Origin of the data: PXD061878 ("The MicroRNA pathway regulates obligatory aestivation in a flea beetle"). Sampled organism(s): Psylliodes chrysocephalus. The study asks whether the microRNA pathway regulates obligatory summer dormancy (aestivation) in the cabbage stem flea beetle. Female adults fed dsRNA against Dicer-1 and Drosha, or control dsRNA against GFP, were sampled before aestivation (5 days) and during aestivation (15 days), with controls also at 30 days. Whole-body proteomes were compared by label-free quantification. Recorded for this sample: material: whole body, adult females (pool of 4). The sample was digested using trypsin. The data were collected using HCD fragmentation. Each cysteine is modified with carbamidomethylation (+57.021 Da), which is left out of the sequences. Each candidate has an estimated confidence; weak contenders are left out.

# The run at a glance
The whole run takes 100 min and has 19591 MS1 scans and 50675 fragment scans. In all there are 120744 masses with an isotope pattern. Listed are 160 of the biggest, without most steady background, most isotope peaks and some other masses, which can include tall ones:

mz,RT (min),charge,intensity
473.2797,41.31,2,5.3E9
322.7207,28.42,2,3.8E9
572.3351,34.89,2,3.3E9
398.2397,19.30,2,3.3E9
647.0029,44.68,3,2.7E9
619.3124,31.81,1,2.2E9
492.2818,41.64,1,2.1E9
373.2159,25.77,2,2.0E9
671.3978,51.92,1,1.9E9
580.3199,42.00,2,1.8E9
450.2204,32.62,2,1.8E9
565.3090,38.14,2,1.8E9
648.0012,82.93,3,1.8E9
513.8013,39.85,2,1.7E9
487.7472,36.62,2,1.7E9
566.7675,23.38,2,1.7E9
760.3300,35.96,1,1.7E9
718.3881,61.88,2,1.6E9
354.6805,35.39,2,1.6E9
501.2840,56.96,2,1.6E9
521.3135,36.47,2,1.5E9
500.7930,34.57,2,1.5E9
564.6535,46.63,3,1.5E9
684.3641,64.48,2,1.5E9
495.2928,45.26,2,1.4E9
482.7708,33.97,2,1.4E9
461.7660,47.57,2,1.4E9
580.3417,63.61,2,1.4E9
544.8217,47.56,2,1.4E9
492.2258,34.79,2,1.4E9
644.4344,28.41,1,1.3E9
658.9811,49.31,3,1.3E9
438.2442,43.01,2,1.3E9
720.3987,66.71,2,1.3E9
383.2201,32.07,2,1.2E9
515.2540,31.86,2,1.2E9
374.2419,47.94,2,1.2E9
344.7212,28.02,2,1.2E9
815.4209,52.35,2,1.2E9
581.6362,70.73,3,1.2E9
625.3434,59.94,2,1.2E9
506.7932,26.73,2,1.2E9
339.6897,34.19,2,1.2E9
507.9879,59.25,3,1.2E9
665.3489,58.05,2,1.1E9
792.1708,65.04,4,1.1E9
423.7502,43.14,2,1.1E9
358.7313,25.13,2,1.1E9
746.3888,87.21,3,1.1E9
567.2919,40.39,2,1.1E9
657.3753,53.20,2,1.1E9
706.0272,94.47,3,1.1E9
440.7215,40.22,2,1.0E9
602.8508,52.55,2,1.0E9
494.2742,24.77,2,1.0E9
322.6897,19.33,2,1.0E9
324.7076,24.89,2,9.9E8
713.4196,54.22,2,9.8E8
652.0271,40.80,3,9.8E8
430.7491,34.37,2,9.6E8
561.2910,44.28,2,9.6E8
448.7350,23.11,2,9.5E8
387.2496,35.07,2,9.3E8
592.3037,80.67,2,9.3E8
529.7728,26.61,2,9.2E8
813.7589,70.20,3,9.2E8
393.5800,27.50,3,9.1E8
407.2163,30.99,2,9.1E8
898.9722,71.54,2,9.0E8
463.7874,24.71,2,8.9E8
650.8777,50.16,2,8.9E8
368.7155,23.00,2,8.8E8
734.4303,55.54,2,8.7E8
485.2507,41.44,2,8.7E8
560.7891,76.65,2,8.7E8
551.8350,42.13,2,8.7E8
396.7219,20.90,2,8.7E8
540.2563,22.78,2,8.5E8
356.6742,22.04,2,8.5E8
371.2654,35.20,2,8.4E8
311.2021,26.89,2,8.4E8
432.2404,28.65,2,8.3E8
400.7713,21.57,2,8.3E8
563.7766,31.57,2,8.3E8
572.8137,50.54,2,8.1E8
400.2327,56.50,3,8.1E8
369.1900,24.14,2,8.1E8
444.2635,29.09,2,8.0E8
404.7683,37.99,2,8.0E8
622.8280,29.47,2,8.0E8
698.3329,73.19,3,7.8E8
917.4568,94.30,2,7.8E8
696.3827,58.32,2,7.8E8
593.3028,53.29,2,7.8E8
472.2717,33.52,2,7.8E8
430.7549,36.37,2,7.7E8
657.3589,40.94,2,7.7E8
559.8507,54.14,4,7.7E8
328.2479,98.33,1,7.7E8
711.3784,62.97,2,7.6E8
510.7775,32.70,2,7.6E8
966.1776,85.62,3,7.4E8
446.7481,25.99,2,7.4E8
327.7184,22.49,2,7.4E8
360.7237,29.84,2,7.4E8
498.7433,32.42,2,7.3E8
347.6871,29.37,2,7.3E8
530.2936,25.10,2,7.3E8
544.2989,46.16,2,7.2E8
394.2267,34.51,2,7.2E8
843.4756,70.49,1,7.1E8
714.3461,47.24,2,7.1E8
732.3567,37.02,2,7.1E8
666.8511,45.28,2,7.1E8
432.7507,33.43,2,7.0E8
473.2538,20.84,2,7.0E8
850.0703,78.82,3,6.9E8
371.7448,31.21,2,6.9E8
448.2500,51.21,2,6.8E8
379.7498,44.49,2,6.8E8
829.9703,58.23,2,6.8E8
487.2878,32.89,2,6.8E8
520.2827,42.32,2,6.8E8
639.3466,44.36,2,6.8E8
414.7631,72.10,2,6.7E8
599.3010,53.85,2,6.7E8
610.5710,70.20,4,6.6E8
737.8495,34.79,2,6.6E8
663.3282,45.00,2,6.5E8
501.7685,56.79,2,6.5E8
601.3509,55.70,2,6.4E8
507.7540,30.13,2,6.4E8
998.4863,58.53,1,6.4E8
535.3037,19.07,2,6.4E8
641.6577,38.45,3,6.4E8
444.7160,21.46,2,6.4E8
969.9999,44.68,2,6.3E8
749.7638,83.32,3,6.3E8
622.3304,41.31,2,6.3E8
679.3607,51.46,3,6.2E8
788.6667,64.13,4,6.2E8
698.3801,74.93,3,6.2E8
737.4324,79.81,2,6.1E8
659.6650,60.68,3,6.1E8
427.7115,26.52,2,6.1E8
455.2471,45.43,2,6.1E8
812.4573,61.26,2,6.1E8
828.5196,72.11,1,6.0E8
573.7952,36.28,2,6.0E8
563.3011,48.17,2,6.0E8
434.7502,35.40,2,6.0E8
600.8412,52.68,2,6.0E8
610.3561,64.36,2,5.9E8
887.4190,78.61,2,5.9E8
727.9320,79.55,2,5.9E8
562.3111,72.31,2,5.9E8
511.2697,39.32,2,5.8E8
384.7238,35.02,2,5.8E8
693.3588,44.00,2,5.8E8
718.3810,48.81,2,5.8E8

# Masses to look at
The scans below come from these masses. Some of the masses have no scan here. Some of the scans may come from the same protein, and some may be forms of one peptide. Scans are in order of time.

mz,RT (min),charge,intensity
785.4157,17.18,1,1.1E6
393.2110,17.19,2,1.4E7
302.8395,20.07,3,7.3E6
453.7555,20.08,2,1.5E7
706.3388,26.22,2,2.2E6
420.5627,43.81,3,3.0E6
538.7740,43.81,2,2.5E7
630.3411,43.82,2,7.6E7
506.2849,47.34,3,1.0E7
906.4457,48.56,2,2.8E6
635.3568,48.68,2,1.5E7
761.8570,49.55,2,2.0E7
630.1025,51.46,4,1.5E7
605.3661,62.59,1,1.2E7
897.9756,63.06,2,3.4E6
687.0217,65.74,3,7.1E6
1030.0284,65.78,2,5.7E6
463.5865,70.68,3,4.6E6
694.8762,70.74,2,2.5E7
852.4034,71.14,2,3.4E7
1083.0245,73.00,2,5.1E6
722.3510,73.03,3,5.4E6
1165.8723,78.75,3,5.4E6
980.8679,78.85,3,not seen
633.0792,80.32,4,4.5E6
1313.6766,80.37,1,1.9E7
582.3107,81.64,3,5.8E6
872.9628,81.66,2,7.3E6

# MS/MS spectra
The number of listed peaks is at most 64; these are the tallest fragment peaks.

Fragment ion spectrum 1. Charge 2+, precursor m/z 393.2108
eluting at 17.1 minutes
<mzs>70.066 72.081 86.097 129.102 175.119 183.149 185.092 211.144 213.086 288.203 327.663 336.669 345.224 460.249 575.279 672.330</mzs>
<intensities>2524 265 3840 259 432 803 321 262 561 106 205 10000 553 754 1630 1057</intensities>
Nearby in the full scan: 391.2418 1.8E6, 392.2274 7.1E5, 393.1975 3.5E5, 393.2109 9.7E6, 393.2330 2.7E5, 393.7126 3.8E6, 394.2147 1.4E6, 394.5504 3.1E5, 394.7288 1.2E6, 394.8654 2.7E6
Best hit: LPDDAVR
Certainty: 0.99
Source protein: UTP--glucose-1-phosphate uridylyltransferase (PSYICH_LOCUS2641, A0A9P0CL36)
Ions assigned: 336.669 -> y_6++; 86.097 -> immonium L/I; 70.066 -> immonium P; 575.279 -> y_5; 672.330 -> y_6; 183.149 -> a_2; 460.249 -> y_4; 213.086 -> internal PD; 345.224 -> y_3; 175.119 -> y_1; 185.092 -> internal PD-CO; 72.081 -> immonium V; 211.144 -> b_2; 327.663 -> y_6-H2O++

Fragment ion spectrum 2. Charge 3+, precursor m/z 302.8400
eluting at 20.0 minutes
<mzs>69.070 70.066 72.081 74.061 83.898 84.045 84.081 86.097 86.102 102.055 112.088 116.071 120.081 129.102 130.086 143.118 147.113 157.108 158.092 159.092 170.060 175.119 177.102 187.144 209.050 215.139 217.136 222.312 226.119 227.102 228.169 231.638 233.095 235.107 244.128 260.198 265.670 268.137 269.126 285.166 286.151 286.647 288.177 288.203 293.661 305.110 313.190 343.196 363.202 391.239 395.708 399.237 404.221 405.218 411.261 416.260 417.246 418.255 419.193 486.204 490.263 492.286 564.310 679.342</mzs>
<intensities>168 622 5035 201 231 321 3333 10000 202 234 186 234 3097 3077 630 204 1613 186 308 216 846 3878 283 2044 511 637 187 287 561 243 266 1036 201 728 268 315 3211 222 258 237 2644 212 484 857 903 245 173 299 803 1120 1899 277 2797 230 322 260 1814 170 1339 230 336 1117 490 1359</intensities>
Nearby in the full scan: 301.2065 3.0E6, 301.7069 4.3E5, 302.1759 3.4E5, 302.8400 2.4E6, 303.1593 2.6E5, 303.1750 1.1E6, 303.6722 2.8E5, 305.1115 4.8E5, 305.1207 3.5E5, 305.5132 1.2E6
Best hit: VKDFLER
Certainty: 0.99
Source protein: UTP--glucose-1-phosphate uridylyltransferase (PSYICH_LOCUS2641, A0A9P0CL36)
Ions assigned: 86.097 -> immonium L/I; 72.081 -> immonium V; 175.119 -> y_1; 84.081 -> immonium K-NH3; 120.081 -> immonium F; 404.221 -> y_6++; 286.151 -> y_2-H2O; 395.708 -> y_6-NH3++; 417.246 -> y_3; 679.342 -> y_5; 293.661 -> b_5-NH3++; 564.310 -> y_4; 490.263 -> b_4; 84.045 -> immonium E-H2O; 158.092 -> y_1-NH3; 343.196 -> b_3; 399.237 -> y_3-H2O; 244.128 -> internal KD; 228.169 -> b_2; 102.055 -> immonium E; 157.108 -> y_1-H2O; 112.088 -> immonium R-NH3

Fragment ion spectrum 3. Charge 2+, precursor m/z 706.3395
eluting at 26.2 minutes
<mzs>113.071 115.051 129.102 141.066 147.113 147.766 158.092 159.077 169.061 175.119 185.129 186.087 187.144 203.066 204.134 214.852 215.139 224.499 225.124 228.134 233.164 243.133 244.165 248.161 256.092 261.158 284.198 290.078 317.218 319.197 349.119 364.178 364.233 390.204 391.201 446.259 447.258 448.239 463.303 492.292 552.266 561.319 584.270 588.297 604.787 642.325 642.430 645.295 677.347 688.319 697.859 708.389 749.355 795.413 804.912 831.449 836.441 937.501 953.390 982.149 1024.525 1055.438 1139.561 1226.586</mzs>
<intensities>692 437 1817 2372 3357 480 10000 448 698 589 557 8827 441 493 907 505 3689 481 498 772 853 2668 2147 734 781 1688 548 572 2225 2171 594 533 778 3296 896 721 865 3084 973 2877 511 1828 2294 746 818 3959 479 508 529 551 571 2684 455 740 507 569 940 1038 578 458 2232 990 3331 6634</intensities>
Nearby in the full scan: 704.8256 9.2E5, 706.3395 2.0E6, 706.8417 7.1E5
Best hit: NASDSTQFIEATK
Certainty: 0.99
Source protein: UTP--glucose-1-phosphate uridylyltransferase (PSYICH_LOCUS2641, A0A9P0CL36)
Ions assigned: 158.092 -> a_2; 186.087 -> b_2; 1226.586 -> y_11; 215.139 -> internal IE-CO; 147.113 -> y_1; 1139.561 -> y_10; 390.204 -> internal FIE; 448.239 -> y_4; 708.389 -> y_6; 243.133 -> internal IE; 141.066 -> internal AS-H2O; 1024.525 -> y_9; 319.197 -> y_3; 561.319 -> y_5; 129.102 -> y_1-H2O; 261.158 -> internal FI; 937.501 -> y_8; 836.441 -> y_7; 233.164 -> internal FI-CO; 604.787 -> y_11-H2O++; 256.092 -> b_3-NH3; 248.161 -> y_2; 169.061 -> b_2-NH3; 225.124 -> internal IE-H2O; 203.066 -> internal SD; 159.077 -> internal AS

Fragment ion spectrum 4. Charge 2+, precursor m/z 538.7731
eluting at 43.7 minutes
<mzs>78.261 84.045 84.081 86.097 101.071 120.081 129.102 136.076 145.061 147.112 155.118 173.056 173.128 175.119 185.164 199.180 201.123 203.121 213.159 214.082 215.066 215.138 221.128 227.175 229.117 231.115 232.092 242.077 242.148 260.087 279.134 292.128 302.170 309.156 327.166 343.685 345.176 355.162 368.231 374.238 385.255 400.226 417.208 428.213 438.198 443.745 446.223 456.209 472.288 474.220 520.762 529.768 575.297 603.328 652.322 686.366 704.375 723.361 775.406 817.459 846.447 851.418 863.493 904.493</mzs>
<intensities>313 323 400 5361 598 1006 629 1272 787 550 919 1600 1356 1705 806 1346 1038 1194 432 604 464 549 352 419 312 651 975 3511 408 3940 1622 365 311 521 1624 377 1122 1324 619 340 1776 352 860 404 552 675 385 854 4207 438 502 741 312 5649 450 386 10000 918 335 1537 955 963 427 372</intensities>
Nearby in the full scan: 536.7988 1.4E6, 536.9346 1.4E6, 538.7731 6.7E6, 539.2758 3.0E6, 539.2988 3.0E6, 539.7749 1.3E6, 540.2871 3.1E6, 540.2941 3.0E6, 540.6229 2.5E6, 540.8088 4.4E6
Best hit: N(+0.98)GSLTMSPLR
Certainty: 0.99
Source protein: UTP--glucose-1-phosphate uridylyltransferase (PSYICH_LOCUS2641, A0A9P0CL36)
Ions assigned: 704.375 -> y_6; 603.328 -> y_5; 86.097 -> immonium L/I; 472.288 -> y_4; 260.087 -> b_3; 242.077 -> b_3-H2O; 385.255 -> y_3; 175.119 -> y_1; 173.056 -> b_2; 817.459 -> y_7; 173.128 -> internal SL-CO; 355.162 -> b_4-H2O; 201.123 -> internal SL; 232.092 -> a_3; 456.209 -> b_5-H2O; 145.061 -> a_2; 529.768 -> precursor-H2O++; 443.745 -> y_8-H2O++; 368.231 -> y_3-NH3; 215.138 -> internal LT; 474.220 -> b_5; 686.366 -> y_6-H2O; 446.223 -> a_5; 343.685 -> y_6-H2O++; 904.493 -> y_8; 400.226 -> y_7-H2O++; 302.170 -> y_5++

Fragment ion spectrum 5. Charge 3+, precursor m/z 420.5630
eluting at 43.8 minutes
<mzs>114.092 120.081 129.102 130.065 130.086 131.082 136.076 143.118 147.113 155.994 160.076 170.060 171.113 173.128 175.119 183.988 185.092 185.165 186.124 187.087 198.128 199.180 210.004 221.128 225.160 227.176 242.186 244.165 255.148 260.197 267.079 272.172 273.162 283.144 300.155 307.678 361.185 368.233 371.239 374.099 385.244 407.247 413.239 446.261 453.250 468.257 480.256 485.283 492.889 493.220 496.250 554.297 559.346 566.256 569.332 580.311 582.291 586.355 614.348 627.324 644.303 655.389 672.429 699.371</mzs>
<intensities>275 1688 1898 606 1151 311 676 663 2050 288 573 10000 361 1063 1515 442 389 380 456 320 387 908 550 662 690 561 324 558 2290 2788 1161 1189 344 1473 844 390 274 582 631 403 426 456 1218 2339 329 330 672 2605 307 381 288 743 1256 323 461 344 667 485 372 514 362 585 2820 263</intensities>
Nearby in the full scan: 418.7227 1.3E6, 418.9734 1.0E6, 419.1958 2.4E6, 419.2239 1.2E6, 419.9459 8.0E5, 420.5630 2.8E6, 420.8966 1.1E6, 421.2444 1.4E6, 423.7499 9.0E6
Best hit: TFEGGIGINVPR
Certainty: 0.90
Source protein: UTP--glucose-1-phosphate uridylyltransferase (PSYICH_LOCUS2641, A0A9P0CL36)
Ions assigned: 485.283 -> y_4; 255.148 -> y_2-NH3; 120.081 -> immonium F; 175.119 -> y_1; 272.172 -> y_2; 221.128 -> a_2; 371.239 -> y_3; 655.389 -> y_6; 186.124 -> y_3++; 644.303 -> b_7-H2O; 468.257 -> y_4-NH3

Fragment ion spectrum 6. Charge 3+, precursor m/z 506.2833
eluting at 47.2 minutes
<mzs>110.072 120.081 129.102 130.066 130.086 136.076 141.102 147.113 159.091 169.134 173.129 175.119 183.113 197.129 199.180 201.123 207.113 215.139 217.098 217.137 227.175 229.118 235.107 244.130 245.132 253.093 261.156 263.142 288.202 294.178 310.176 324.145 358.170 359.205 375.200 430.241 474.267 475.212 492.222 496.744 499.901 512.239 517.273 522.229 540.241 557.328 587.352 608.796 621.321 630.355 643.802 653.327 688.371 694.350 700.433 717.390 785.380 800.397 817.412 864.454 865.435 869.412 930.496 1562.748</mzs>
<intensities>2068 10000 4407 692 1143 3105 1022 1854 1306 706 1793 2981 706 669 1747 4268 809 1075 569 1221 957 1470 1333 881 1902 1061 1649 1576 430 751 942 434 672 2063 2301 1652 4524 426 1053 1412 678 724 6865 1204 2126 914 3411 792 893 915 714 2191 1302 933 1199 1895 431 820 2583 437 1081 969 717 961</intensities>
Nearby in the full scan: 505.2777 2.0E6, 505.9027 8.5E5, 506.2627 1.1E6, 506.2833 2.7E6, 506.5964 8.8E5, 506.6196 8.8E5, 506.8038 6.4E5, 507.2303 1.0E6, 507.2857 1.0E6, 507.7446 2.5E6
Best hit: KDLLSMEIIVNNK
Certainty: 0.99
Source protein: UTP--glucose-1-phosphate uridylyltransferase (PSYICH_LOCUS2641, A0A9P0CL36)
Ions assigned: 474.267 -> y_4; 129.102 -> y_1-H2O; 587.352 -> y_5; 817.412 -> b_7; 375.200 -> y_3; 147.113 -> y_1; 261.156 -> y_2; 688.371 -> b_6; 700.433 -> y_6; 130.086 -> y_1-NH3; 557.328 -> b_5; 244.130 -> b_2; 294.178 -> y_5++; 930.496 -> b_8; 358.170 -> y_3-NH3

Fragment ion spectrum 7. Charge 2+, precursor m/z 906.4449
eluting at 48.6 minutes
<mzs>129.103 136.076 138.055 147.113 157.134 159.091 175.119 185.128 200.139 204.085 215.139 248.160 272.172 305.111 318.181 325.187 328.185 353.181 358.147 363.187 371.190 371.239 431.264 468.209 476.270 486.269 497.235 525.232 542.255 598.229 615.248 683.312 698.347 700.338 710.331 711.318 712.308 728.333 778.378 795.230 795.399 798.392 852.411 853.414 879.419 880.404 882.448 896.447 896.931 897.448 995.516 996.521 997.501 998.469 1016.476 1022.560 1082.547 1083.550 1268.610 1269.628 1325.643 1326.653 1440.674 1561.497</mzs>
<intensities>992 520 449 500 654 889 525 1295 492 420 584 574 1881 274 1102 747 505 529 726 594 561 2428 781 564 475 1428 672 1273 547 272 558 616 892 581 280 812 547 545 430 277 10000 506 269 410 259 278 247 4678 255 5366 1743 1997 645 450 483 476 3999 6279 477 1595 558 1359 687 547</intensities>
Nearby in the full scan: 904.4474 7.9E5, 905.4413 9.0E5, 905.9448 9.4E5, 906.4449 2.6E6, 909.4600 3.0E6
Best hit: IAADNGWSVTPPDDVPR picked at isotope +2
Certainty: 0.98
Source protein: NADH dehydrogenase [ubiquinone] 1 alpha subcomplex subunit 11 (PSYICH_LOCUS10829, A0A9P0D1J9)
Ions assigned: 795.399 -> y_7; 1083.550 -> y_10 13C; 897.448 -> y_8 13C; 896.447 -> y_8; 1082.547 -> y_10; 371.239 -> y_3; 996.521 -> y_9 13C; 272.172 -> y_2; 995.516 -> y_9; 486.269 -> y_4; 1326.653 -> y_12 13C; 185.128 -> b_2; 525.232 -> b_6-NH3; 698.347 -> y_6; 159.091 -> immonium W; 157.134 -> a_2; 700.338 -> a_7; 468.209 -> b_5-NH3; 371.190 -> b_4; 1325.643 -> y_12; 542.255 -> b_6; 728.333 -> b_7; 353.181 -> b_4-H2O; 175.119 -> y_1; 1268.610 -> y_11; 778.378 -> y_7-NH3; 710.331 -> b_7-H2O; 879.419 -> y_8-NH3; 896.931 -> precursor-NH3++

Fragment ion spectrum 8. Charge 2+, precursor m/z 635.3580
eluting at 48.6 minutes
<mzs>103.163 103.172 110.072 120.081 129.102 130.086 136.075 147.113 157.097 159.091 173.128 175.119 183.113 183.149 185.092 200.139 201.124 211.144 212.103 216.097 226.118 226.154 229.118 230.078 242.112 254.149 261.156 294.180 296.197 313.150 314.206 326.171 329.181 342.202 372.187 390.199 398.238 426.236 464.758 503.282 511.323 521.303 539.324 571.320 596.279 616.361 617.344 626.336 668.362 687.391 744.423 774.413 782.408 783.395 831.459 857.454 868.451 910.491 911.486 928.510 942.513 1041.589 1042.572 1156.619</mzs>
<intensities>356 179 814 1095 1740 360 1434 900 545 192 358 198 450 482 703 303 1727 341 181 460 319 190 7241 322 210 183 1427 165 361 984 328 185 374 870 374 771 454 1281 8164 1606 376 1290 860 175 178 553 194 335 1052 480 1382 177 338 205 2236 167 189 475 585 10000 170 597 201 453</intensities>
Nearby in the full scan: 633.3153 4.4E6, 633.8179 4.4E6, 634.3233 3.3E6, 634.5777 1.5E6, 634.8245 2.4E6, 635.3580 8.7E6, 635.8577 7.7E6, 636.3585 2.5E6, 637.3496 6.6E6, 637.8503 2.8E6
Best hit: IDIPSGAILENK
Certainty: 0.99
Source protein: UTP--glucose-1-phosphate uridylyltransferase (PSYICH_LOCUS2641, A0A9P0CL36)
Ions assigned: 928.510 -> y_9; 464.758 -> y_9++; 229.118 -> b_2; 831.459 -> y_8; 129.102 -> y_1-H2O; 201.124 -> a_2; 503.282 -> y_4; 261.156 -> y_2; 744.423 -> y_7; 521.303 -> y_10++; 426.236 -> internal PSGAI; 313.150 -> internal PSGA; 147.113 -> y_1; 342.202 -> b_3; 390.199 -> y_3; 185.092 -> internal PS; 1041.589 -> y_10; 911.486 -> y_9-NH3; 616.361 -> y_5; 157.097 -> internal PS-CO; 183.149 -> internal IP-CO; 910.491 -> y_9-H2O; 216.097 -> internal SGA; 1156.619 -> y_11; 372.187 -> y_3-H2O; 329.181 -> internal SGAI; 130.086 -> y_1-NH3; 211.144 -> internal IP; 314.206 -> a_3; 242.112 -> internal PSG; 326.171 -> internal DIP

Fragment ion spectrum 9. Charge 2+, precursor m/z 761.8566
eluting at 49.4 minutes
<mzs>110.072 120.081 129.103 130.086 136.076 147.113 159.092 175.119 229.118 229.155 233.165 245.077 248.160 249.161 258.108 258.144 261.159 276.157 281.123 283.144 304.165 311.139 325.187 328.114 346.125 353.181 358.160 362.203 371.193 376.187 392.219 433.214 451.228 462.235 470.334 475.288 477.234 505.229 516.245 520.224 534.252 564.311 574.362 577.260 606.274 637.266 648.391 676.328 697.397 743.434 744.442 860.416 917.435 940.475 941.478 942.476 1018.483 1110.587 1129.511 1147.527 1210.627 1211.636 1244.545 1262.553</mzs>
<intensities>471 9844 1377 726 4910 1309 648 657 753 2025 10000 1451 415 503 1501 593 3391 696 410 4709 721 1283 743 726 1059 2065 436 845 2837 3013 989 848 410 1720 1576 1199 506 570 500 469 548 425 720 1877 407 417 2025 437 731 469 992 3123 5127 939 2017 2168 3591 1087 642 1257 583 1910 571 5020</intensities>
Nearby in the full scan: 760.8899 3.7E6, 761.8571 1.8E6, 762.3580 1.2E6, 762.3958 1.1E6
Best hit: FLDETGPSVDWEK
Certainty: 0.99
Source protein: UTP--glucose-1-phosphate uridylyltransferase (PSYICH_LOCUS2641, A0A9P0CL36)
Ions assigned: 233.165 -> a_2; 120.081 -> immonium F; 917.435 -> y_8; 1262.553 -> y_11; 1018.483 -> y_9; 261.159 -> b_2; 860.416 -> y_7; 376.187 -> b_3; 577.260 -> y_4; 462.235 -> y_3; 245.077 -> internal DE; 129.103 -> y_1-H2O; 147.113 -> y_1; 1147.527 -> y_10; 346.125 -> internal DET; 229.118 -> internal LD; 328.114 -> internal DET-H2O; 130.086 -> y_1-NH3; 276.157 -> y_2; 159.092 -> immonium W; 1129.511 -> y_10-H2O; 258.144 -> y_2-H2O; 1244.545 -> y_11-H2O; 505.229 -> b_4; 477.234 -> a_4; 676.328 -> y_5; 358.160 -> internal LDE; 606.274 -> b_5

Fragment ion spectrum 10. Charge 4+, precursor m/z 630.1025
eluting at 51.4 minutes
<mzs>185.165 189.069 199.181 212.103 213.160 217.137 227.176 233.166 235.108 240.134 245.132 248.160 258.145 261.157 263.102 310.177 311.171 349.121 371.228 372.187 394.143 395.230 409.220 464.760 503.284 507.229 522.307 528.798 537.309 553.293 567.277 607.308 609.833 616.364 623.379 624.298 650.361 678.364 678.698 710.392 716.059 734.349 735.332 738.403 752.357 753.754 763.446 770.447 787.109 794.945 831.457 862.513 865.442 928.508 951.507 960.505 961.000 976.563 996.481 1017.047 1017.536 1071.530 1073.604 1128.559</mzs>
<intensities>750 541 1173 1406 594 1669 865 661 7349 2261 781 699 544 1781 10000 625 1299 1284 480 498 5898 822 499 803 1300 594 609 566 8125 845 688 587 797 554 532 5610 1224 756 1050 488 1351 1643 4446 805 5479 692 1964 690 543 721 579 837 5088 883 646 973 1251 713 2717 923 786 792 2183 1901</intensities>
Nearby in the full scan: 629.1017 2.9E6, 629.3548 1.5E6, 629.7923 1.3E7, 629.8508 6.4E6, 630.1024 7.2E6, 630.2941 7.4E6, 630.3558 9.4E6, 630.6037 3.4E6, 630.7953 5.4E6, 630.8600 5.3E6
Best hit: GTVIIIANHGDRIDIPSGAILENK picked at isotope +1
Certainty: 0.90
Source protein: UTP--glucose-1-phosphate uridylyltransferase (PSYICH_LOCUS2641, A0A9P0CL36)
Ions assigned: 240.134 -> b_3-H2O; 261.157 -> y_2; 716.059 -> y_20+++; 503.284 -> y_4; 961.000 -> y_18++ 13C; 678.698 -> y_19+++ 13C; 960.505 -> y_18++; 1017.047 -> y_19++; 928.508 -> y_9; 738.403 -> b_14++; 464.760 -> y_9++; 678.364 -> y_19+++; 794.945 -> b_15++; 976.563 -> b_10; 753.754 -> y_21+++; 951.507 -> y_18-H2O++; 831.457 -> y_8; 616.364 -> y_5; 258.145 -> b_3; 372.187 -> y_3-H2O; 371.228 -> b_4

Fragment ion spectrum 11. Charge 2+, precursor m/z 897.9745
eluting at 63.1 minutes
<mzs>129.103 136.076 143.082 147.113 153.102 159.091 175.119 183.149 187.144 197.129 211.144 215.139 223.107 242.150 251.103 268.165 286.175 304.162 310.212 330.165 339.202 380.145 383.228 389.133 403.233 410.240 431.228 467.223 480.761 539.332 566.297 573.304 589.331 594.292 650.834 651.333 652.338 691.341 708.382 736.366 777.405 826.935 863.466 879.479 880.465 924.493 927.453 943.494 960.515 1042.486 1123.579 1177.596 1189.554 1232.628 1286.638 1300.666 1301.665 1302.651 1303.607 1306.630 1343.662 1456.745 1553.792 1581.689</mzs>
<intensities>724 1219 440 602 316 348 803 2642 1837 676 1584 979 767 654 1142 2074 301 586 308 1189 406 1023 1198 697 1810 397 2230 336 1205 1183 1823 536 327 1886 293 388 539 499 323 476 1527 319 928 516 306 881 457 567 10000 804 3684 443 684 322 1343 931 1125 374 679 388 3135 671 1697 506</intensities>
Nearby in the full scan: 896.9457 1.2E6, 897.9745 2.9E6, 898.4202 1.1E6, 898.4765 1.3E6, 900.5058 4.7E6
Best hit: AAVPLGYYPPSVLYER
Certainty: 0.75
Could also be: another sequence or form - 0.25
Ions assigned: 960.515 -> y_8; 1123.579 -> y_9; 1343.662 -> y_11; 183.149 -> internal PL-CO; 431.228 -> internal PLGY; 268.165 -> internal AVP; 594.292 -> internal PLGYY; 1553.792 -> y_13; 211.144 -> internal PL; 777.405 -> y_13++; 1286.638 -> y_10; 136.076 -> immonium Y; 480.761 -> y_8++; 863.466 -> y_7; 175.119 -> y_1; 197.129 -> internal VP; 1456.745 -> y_12; 242.150 -> b_3; 304.162 -> y_2; 943.494 -> y_8-NH3; 691.341 -> internal PLGYYP; 143.082 -> b_2; 339.202 -> b_4; 467.223 -> y_3; 826.935 -> y_14++; 310.212 -> internal VPL

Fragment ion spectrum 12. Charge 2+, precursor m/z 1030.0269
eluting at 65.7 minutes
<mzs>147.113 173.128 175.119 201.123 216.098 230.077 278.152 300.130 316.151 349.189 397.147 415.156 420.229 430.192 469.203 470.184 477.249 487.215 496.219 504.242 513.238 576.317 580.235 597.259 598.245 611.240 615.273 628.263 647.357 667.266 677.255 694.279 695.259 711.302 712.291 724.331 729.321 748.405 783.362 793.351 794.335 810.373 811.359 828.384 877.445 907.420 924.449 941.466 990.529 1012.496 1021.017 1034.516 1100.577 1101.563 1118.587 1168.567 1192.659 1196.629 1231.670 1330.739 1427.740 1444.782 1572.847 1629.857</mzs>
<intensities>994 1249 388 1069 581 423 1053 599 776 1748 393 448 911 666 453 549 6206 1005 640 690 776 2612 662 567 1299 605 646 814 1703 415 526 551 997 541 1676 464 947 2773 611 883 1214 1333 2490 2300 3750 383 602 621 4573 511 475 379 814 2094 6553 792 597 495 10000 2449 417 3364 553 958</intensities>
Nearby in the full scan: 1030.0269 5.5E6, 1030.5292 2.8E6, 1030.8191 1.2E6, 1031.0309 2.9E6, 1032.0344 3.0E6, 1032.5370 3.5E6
Best hit: SLDNGQNVIQLETAVGAAMK
Certainty: 0.99
Source protein: UTP--glucose-1-phosphate uridylyltransferase (PSYICH_LOCUS2641, A0A9P0CL36)
Ions assigned: 1231.670 -> y_12; 1118.587 -> y_11; 477.249 -> y_5; 990.529 -> y_10; 877.445 -> y_9; 1444.782 -> y_14; 748.405 -> y_8; 576.317 -> y_6; 811.359 -> b_8-NH3; 1330.739 -> y_13; 828.384 -> b_8; 1101.563 -> y_11-NH3; 349.189 -> y_3; 647.357 -> y_7; 712.291 -> b_7-NH3; 810.373 -> b_8-H2O; 598.245 -> b_6-NH3; 173.128 -> a_2; 201.123 -> b_2; 278.152 -> y_2; 487.215 -> b_5; 147.113 -> y_1; 1629.857 -> y_16; 729.321 -> b_7; 420.229 -> y_4; 1100.577 -> y_11-H2O; 316.151 -> b_3; 430.192 -> b_4; 615.273 -> b_6; 941.466 -> b_9; 924.449 -> b_9-NH3; 300.130 -> internal NGQ; 597.259 -> b_6-H2O; 1572.847 -> y_15; 470.184 -> b_5-NH3; 711.302 -> b_7-H2O; 1021.017 -> precursor-H2O++; 469.203 -> b_5-H2O; 415.156 -> internal DNGQ; 230.077 -> internal DN

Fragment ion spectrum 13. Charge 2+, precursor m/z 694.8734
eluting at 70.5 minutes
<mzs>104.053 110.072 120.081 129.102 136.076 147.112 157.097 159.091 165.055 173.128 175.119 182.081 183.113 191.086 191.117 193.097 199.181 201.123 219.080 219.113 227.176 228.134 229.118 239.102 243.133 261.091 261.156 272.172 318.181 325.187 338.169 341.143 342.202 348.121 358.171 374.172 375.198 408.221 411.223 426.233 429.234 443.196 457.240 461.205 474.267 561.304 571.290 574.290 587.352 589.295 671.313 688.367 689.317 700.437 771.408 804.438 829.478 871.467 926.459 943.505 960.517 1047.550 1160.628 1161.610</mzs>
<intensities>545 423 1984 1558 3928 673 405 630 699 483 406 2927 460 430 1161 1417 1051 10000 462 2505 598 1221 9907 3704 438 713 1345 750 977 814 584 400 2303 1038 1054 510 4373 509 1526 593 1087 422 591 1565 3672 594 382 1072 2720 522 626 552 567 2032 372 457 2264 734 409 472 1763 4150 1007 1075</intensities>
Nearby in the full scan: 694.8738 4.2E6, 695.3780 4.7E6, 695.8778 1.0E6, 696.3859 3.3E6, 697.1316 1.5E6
Compared with scan 6, this peptide measures about 128.10 Da lighter. Shared peaks include that scan's y_1, y_2, y_3, y_4, y_5 and y_6. Moved by the same mass: that scan's b_5 to 429.234 (b_4 here), b_7 to 689.317 (b_6 here).
Best hit: DLLSMEIIVNNK
Certainty: 0.99
Source protein: UTP--glucose-1-phosphate uridylyltransferase (PSYICH_LOCUS2641, A0A9P0CL36)
Ions assigned: 201.123 -> a_2; 229.118 -> b_2; 375.198 -> y_3; 1047.550 -> y_9; 474.267 -> y_4; 587.352 -> y_5; 342.202 -> b_3; 829.478 -> y_7; 700.437 -> y_6; 960.517 -> y_8; 461.205 -> internal LSME; 129.102 -> y_1-H2O; 411.223 -> b_4-H2O; 261.156 -> y_2; 429.234 -> b_4; 358.171 -> y_3-NH3; 199.181 -> internal LL-CO; 348.121 -> internal SME; 1160.628 -> y_10; 261.091 -> internal ME; 147.112 -> y_1; 671.313 -> b_6-H2O; 227.176 -> internal LL; 457.240 -> y_4-NH3; 689.317 -> b_6; 104.053 -> immonium M; 374.172 -> internal MEI; 219.080 -> internal SM; 243.133 -> internal EI; 191.086 -> internal SM-CO

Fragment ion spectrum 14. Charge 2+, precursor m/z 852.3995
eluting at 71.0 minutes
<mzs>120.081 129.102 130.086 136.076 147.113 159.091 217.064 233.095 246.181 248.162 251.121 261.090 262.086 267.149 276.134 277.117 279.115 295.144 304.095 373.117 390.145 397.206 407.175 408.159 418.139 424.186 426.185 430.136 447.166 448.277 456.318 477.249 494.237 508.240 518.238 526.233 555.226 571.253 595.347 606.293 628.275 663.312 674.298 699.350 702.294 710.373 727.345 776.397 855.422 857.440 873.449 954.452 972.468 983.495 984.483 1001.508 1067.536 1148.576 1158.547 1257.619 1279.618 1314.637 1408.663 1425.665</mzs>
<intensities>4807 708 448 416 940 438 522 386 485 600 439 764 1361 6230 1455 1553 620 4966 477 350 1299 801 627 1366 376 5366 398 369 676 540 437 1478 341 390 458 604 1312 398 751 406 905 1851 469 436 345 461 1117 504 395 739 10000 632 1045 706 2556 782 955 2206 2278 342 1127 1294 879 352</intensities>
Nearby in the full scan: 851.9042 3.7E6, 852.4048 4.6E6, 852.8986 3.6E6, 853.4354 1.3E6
Best hit: M(+15.99)NQGVWDFDFSLTK
Certainty: 0.90
Source protein: NADH dehydrogenase [ubiquinone] 1 alpha subcomplex subunit 11 (PSYICH_LOCUS10829, A0A9P0D1J9)
Ions assigned: 120.081 -> immonium F; 1158.547 -> y_9; 262.086 -> b_2; 390.145 -> b_3; 1314.637 -> y_11; 972.468 -> y_8; 147.113 -> y_1; 595.347 -> y_5; 857.440 -> y_7; 129.102 -> y_1-H2O; 447.166 -> b_4; 954.452 -> y_8-H2O; 248.162 -> y_2; 448.277 -> y_4; 710.373 -> y_6; 130.086 -> y_1-NH3; 159.091 -> immonium W; 430.136 -> b_4-NH3; 1425.665 -> y_12-NH3; 373.117 -> b_3-NH3; 1257.619 -> y_10

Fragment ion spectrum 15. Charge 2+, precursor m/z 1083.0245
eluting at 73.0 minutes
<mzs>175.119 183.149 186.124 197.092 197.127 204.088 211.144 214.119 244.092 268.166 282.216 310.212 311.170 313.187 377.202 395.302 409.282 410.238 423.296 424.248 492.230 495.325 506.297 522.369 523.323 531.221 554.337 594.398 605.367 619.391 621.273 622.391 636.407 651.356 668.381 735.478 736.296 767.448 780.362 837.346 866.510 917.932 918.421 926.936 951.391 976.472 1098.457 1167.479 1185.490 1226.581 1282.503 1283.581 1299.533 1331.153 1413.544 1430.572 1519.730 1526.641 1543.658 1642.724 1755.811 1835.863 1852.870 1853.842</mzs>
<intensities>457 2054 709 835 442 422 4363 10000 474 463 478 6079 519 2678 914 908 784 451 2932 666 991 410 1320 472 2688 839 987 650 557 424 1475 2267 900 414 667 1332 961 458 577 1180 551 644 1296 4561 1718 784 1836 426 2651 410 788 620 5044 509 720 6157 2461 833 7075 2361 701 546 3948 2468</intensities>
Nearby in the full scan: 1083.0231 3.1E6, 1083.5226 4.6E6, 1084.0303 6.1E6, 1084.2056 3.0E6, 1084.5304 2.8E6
Best hit: VNVPLVLMNSFNTDEDTEK
Certainty: 0.99
Source protein: UTP--glucose-1-phosphate uridylyltransferase (PSYICH_LOCUS2641, A0A9P0CL36)
Ions assigned: 214.119 -> b_2; 1543.658 -> y_13; 1430.572 -> y_12; 310.212 -> internal VPL; 1299.533 -> y_11; 926.936 -> y_16++; 211.144 -> internal PL; 1852.870 -> y_16; 423.296 -> internal PLVL; 523.323 -> b_5; 313.187 -> b_3; 1185.490 -> y_10; 1642.724 -> y_14; 622.391 -> b_6; 183.149 -> internal PL-CO; 1098.457 -> y_9; 951.391 -> y_8; 621.273 -> y_5; 735.478 -> b_7; 506.297 -> b_5-NH3; 918.421 -> y_16-NH3++; 837.346 -> y_7; 492.230 -> y_4; 554.337 -> internal PLVLM; 736.296 -> y_6; 377.202 -> y_3; 197.092 -> b_2-NH3; 1526.641 -> y_13-NH3; 1282.503 -> y_11-NH3; 409.282 -> internal VPLV; 976.472 -> y_17++; 1413.544 -> y_12-NH3; 186.124 -> a_2; 1755.811 -> y_15; 668.381 -> internal PLVLMN; 594.398 -> a_6; 917.932 -> y_16-H2O++; 605.367 -> b_6-NH3; 866.510 -> b_8; 311.170 -> internal NVP; 410.238 -> b_4; 197.127 -> internal VP; 1167.479 -> y_10-H2O; 495.325 -> a_5

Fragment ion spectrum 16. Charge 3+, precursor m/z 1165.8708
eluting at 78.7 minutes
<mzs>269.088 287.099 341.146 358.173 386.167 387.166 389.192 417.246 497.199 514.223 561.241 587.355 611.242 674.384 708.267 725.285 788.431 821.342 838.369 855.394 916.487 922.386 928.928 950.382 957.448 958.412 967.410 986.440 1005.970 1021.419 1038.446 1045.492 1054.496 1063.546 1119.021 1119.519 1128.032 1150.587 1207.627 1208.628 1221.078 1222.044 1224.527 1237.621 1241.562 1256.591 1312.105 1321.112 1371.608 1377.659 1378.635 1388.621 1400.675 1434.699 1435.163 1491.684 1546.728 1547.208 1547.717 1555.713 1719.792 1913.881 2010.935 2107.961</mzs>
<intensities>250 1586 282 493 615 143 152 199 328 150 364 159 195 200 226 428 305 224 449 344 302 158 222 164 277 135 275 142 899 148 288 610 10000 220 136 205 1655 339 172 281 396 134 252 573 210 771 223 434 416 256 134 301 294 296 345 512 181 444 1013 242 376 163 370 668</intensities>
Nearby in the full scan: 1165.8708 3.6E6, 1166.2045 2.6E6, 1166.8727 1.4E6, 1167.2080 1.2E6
Best hit: DGNVQNNLEAWFPPGHGDFYSSFQNSGLLER
Certainty: 0.99
Source protein: UTP--glucose-1-phosphate uridylyltransferase (PSYICH_LOCUS2641, A0A9P0CL36)
Ions assigned: 1054.496 -> y_19++; 1128.032 -> y_20++; 287.099 -> b_3; 1547.717 -> y_27-NH3++ 13C; 1005.970 -> y_18++; 1256.591 -> y_22++; 2107.961 -> y_19; 386.167 -> b_4; 1045.492 -> y_19-H2O++; 1237.621 -> y_11; 1491.684 -> y_26++; 358.173 -> a_4; 838.369 -> b_8-NH3; 1547.208 -> y_27-NH3++; 1321.112 -> y_23++; 725.285 -> b_7-NH3; 1371.608 -> b_12-NH3; 1221.078 -> y_21++; 1719.792 -> y_15; 2010.935 -> y_18; 561.241 -> internal PPGHGD; 855.394 -> b_8; 1150.587 -> y_10; 497.199 -> b_5-NH3; 788.431 -> y_7; 916.487 -> y_8; 1388.621 -> b_12; 1434.699 -> y_25++; 1400.675 -> y_12; 1038.446 -> b_10-NH3; 957.448 -> y_17++; 967.410 -> b_9-NH3; 1377.659 -> y_24++; 1224.527 -> b_11-NH3; 269.088 -> b_3-H2O; 1555.713 -> y_27++; 1312.105 -> y_23-H2O++; 928.928 -> y_16++; 1063.546 -> y_9; 1241.562 -> b_11; 1119.519 -> y_20-NH3++; 674.384 -> y_6; 417.246 -> y_3; 611.242 -> b_6-NH3; 1546.728 -> y_27-H2O++; 1913.881 -> y_17; 587.355 -> y_5; 389.192 -> internal PPGH; 514.223 -> b_5; 387.166 -> internal EAW; 1119.021 -> y_20-H2O++

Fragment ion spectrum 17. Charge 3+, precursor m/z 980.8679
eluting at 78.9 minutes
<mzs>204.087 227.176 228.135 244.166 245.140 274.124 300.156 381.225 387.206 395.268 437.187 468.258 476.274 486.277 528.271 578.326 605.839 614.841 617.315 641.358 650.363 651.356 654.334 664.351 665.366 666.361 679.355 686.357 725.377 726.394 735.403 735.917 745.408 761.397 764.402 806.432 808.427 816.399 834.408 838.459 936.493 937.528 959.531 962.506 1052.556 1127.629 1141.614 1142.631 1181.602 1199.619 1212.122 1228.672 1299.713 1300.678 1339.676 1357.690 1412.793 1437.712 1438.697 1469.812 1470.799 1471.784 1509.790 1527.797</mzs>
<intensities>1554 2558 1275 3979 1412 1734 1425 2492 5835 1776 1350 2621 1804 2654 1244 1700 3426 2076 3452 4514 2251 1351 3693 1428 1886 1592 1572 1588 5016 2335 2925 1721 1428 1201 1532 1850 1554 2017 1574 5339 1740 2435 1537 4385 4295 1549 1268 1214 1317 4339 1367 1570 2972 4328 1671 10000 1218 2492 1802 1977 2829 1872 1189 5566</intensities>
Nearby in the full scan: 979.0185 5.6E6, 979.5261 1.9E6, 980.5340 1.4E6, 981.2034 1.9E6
Best hit: LLCVMKPATLTALGLGTFDVLAWSHPK picked at isotope +1
Certainty: 0.99
Source protein: NADH dehydrogenase [ubiquinone] 1 alpha subcomplex subunit 11 (PSYICH_LOCUS10829, A0A9P0D1J9)
Ions assigned: 1357.690 -> y_12; 387.206 -> b_3; 1527.797 -> y_14; 838.459 -> y_7; 725.377 -> y_6; 641.358 -> b_12-H2O++; 1199.619 -> y_10; 1300.678 -> y_11; 1052.556 -> y_9; 244.166 -> y_2; 654.334 -> y_5; 617.315 -> b_5; 605.839 -> b_11-H2O++; 1299.713 -> b_12; 735.403 -> b_14++; 1470.799 -> y_13; 486.277 -> b_4; 468.258 -> y_4; 227.176 -> b_2; 381.225 -> y_3; 937.528 -> y_8; 650.363 -> b_12++; 614.841 -> b_11++; 1469.812 -> b_14; 274.124 -> internal LC; 1339.676 -> y_12-H2O; 679.355 -> y_12++; 1228.672 -> b_11; 1127.629 -> b_10; 764.402 -> y_14++; 745.408 -> b_6; 1181.602 -> y_10-H2O; 228.135 -> internal GLG; 1412.793 -> b_13; 1509.790 -> y_14-H2O

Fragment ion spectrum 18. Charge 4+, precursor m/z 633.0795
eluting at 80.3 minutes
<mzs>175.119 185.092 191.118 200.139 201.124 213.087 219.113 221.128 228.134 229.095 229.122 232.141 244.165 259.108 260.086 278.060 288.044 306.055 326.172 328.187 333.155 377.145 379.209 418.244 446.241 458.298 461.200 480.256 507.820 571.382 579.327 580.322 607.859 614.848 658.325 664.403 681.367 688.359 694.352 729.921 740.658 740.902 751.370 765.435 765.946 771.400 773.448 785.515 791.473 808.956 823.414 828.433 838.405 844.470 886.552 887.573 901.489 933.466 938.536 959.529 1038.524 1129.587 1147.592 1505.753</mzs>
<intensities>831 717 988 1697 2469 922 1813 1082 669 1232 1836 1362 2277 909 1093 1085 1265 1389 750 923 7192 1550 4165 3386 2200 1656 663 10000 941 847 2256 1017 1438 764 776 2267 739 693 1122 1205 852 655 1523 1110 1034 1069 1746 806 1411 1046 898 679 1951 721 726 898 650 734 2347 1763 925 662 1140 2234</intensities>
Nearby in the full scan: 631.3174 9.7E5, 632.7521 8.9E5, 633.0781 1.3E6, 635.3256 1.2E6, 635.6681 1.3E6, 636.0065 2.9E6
Best hit: FANIPDILELDHLTVSGDVTFGR
Certainty: 0.99
Source protein: UTP--glucose-1-phosphate uridylyltransferase (PSYICH_LOCUS2641, A0A9P0CL36)
Ions assigned: 480.256 -> y_4; 333.155 -> b_3; 379.209 -> y_3; 418.244 -> a_4; 201.124 -> internal TV; 579.327 -> y_5; 446.241 -> b_4; 838.405 -> y_8; 219.113 -> b_2; 200.139 -> internal NI-CO; 751.370 -> y_7; 232.141 -> y_2; 1147.592 -> y_21-NH3++; 694.352 -> y_6; 260.086 -> internal SGD; 771.400 -> b_7; 191.118 -> a_2; 1038.524 -> y_10; 213.087 -> internal PD; 823.414 -> y_15++; 175.119 -> y_1; 658.325 -> b_6; 326.172 -> internal IPD; 185.092 -> internal PD-CO; 228.134 -> internal NI

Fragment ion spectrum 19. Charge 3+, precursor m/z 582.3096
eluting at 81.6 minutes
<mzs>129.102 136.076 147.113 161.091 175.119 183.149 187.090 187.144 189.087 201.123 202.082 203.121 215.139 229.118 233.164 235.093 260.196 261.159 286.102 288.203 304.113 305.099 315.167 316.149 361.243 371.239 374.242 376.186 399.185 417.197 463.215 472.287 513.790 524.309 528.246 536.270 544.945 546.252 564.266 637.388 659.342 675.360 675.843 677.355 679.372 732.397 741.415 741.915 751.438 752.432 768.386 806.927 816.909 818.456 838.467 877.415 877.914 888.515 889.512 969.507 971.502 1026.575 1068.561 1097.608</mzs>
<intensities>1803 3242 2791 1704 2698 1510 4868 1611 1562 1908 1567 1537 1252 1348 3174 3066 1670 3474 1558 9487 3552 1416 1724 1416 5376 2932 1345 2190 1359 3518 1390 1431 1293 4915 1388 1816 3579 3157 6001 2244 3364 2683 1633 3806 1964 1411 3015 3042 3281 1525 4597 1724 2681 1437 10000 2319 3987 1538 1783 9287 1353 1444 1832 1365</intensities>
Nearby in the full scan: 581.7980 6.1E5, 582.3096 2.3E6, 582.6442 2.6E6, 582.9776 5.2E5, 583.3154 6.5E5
Best hit: TSDLFLVMSNLYTLK
Certainty: 0.99
Source protein: UTP--glucose-1-phosphate uridylyltransferase (PSYICH_LOCUS2641, A0A9P0CL36)
Ions assigned: 838.467 -> y_7; 969.507 -> y_8; 564.266 -> b_5; 361.243 -> y_3; 524.309 -> y_4; 677.355 -> b_6; 304.113 -> b_3; 417.197 -> b_4; 261.159 -> internal LF; 659.342 -> b_6-H2O; 751.438 -> y_6; 136.076 -> immonium Y; 233.164 -> internal LF-CO; 546.252 -> b_5-H2O; 147.113 -> y_1; 637.388 -> y_5; 376.186 -> internal DLF; 201.123 -> internal DL-CO; 1068.561 -> y_9; 536.270 -> a_5; 129.102 -> y_1-H2O; 315.167 -> internal SNL; 161.091 -> a_2; 260.196 -> y_2; 187.144 -> internal TL-CO; 202.082 -> internal SN; 189.087 -> b_2; 286.102 -> b_3-H2O; 316.149 -> internal SDL; 463.215 -> internal SDLF; 399.185 -> b_4-H2O; 229.118 -> internal DL; 374.242 -> internal LFL; 215.139 -> internal TL

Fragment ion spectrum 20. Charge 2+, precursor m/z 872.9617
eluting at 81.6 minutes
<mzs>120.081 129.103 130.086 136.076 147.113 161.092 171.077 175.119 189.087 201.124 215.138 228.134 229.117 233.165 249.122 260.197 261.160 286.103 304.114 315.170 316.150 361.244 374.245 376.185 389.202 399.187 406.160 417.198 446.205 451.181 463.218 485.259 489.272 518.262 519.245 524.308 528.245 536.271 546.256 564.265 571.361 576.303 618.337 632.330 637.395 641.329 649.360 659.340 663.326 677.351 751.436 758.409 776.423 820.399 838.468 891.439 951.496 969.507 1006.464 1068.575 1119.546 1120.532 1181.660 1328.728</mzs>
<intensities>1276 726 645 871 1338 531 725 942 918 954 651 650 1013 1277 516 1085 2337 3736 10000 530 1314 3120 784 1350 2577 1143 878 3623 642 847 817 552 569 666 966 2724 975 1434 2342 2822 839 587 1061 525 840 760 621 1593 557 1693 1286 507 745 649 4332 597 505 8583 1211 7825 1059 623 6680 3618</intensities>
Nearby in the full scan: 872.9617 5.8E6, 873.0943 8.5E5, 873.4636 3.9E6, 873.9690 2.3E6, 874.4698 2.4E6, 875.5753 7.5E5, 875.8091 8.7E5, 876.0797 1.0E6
The same neutral mass as scan 19, in a different charge state and at about the same time. Shared peaks include scan 19's y_2, y_3, y_4, y_5, y_6, y_7, y_8 and y_9.
Best hit: TSDLFLVMSNLYTLK
Certainty: 0.99
Source protein: UTP--glucose-1-phosphate uridylyltransferase (PSYICH_LOCUS2641, A0A9P0CL36)
Ions assigned: 304.114 -> b_3; 969.507 -> y_8; 1068.575 -> y_9; 1181.660 -> y_10; 838.468 -> y_7; 286.103 -> b_3-H2O; 417.198 -> b_4; 1328.728 -> y_11; 361.244 -> y_3; 564.265 -> b_5; 524.308 -> y_4; 389.202 -> a_4; 546.256 -> b_5-H2O; 261.160 -> internal LF; 677.351 -> b_6; 659.340 -> b_6-H2O; 536.271 -> a_5; 376.185 -> internal DLF; 147.113 -> y_1; 316.150 -> internal SDL; 751.436 -> y_6; 233.165 -> internal LF-CO; 120.081 -> immonium F; 399.187 -> b_4-H2O; 260.197 -> y_2; 229.117 -> internal DL; 201.124 -> internal DL-CO; 189.087 -> b_2; 136.076 -> immonium Y; 637.395 -> y_5; 463.218 -> internal SDLF; 374.245 -> internal LFL; 776.423 -> b_7; 129.103 -> y_1-H2O; 171.077 -> b_2-H2O; 215.138 -> internal TL; 228.134 -> internal NL; 130.086 -> y_1-NH3; 446.205 -> internal MSNL; 649.360 -> a_6; 489.272 -> internal DLFL; 485.259 -> y_8++; 161.092 -> a_2; 758.409 -> b_7-H2O; 951.496 -> y_8-H2O
Looks chimeric with: IENQQGMLNLNEIIDASDGIMAAR, charge 3, m/z 872.76; its peaks: 175.119 -> y_1; 618.337 -> y_6; 820.399 -> y_8; 891.439 -> y_9; 1006.464 -> y_10; 1119.546 -> y_11

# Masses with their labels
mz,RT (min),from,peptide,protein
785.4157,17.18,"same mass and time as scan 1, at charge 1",LPDDAVR,UTP--glucose-1-phosphate uridylyltransferase (A0A9P0CL36)
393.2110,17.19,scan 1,LPDDAVR,UTP--glucose-1-phosphate uridylyltransferase (A0A9P0CL36)
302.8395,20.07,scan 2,VKDFLER,UTP--glucose-1-phosphate uridylyltransferase (A0A9P0CL36)
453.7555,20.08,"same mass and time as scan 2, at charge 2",VKDFLER,UTP--glucose-1-phosphate uridylyltransferase (A0A9P0CL36)
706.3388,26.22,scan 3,NASDSTQFIEATK,UTP--glucose-1-phosphate uridylyltransferase (A0A9P0CL36)
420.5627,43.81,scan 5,TFEGGIGINVPR,UTP--glucose-1-phosphate uridylyltransferase (A0A9P0CL36)
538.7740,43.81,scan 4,N(+0.98)GSLTMSPLR,UTP--glucose-1-phosphate uridylyltransferase (A0A9P0CL36)
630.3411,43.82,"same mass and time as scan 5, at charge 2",TFEGGIGINVPR,UTP--glucose-1-phosphate uridylyltransferase (A0A9P0CL36)
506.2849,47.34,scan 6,KDLLSMEIIVNNK,UTP--glucose-1-phosphate uridylyltransferase (A0A9P0CL36)
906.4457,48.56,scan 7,IAADNGWSVTPPDDVPR picked at isotope +2,NADH dehydrogenase [ubiquinone] 1 alpha subcomplex subunit 11 (A0A9P0D1J9)
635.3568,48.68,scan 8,IDIPSGAILENK,UTP--glucose-1-phosphate uridylyltransferase (A0A9P0CL36)
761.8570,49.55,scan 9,FLDETGPSVDWEK,UTP--glucose-1-phosphate uridylyltransferase (A0A9P0CL36)
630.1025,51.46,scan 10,GTVIIIANHGDRIDIPSGAILENK picked at isotope +1,UTP--glucose-1-phosphate uridylyltransferase (A0A9P0CL36)
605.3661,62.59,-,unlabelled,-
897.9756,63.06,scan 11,AAVPLGYYPPSVLYER (uncertain),-
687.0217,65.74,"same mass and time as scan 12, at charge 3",SLDNGQNVIQLETAVGAAMK,UTP--glucose-1-phosphate uridylyltransferase (A0A9P0CL36)
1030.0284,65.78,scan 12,SLDNGQNVIQLETAVGAAMK,UTP--glucose-1-phosphate uridylyltransferase (A0A9P0CL36)
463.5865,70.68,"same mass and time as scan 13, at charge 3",DLLSMEIIVNNK,UTP--glucose-1-phosphate uridylyltransferase (A0A9P0CL36)
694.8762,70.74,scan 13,DLLSMEIIVNNK,UTP--glucose-1-phosphate uridylyltransferase (A0A9P0CL36)
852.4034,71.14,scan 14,M(+15.99)NQGVWDFDFSLTK,NADH dehydrogenase [ubiquinone] 1 alpha subcomplex subunit 11 (A0A9P0D1J9)
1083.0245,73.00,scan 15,VNVPLVLMNSFNTDEDTEK,UTP--glucose-1-phosphate uridylyltransferase (A0A9P0CL36)
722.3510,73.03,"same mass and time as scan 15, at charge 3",VNVPLVLMNSFNTDEDTEK,UTP--glucose-1-phosphate uridylyltransferase (A0A9P0CL36)
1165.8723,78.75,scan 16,DGNVQNNLEAWFPPGHGDFYSSFQNSGLLER,UTP--glucose-1-phosphate uridylyltransferase (A0A9P0CL36)
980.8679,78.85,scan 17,LLCVMKPATLTALGLGTFDVLAWSHPK picked at isotope +1,NADH dehydrogenase [ubiquinone] 1 alpha subcomplex subunit 11 (A0A9P0D1J9)
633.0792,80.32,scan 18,FANIPDILELDHLTVSGDVTFGR,UTP--glucose-1-phosphate uridylyltransferase (A0A9P0CL36)
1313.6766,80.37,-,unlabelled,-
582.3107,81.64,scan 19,TSDLFLVMSNLYTLK,UTP--glucose-1-phosphate uridylyltransferase (A0A9P0CL36)
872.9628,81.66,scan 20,TSDLFLVMSNLYTLK,UTP--glucose-1-phosphate uridylyltransferase (A0A9P0CL36)

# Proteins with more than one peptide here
- Scans 1, 2, 3, 4, 5, 6, 8, 9, 10, 12, 13, 15, 16, 18, 19 and 20: 15 peptides of UTP--glucose-1-phosphate uridylyltransferase (PSYICH_LOCUS2641, A0A9P0CL36). These scans cover residues 18-30, 71-83, 87-93, 160-178, 212-242, 350-394, 403-427, 445-474 and 480-503 of its 514 residues.
- Scans 7, 14 and 17: 3 peptides of NADH dehydrogenase [ubiquinone] 1 alpha subcomplex subunit 11 (PSYICH_LOCUS10829, A0A9P0D1J9). These scans cover residues 23-49 and 128-158 of its 170 residues.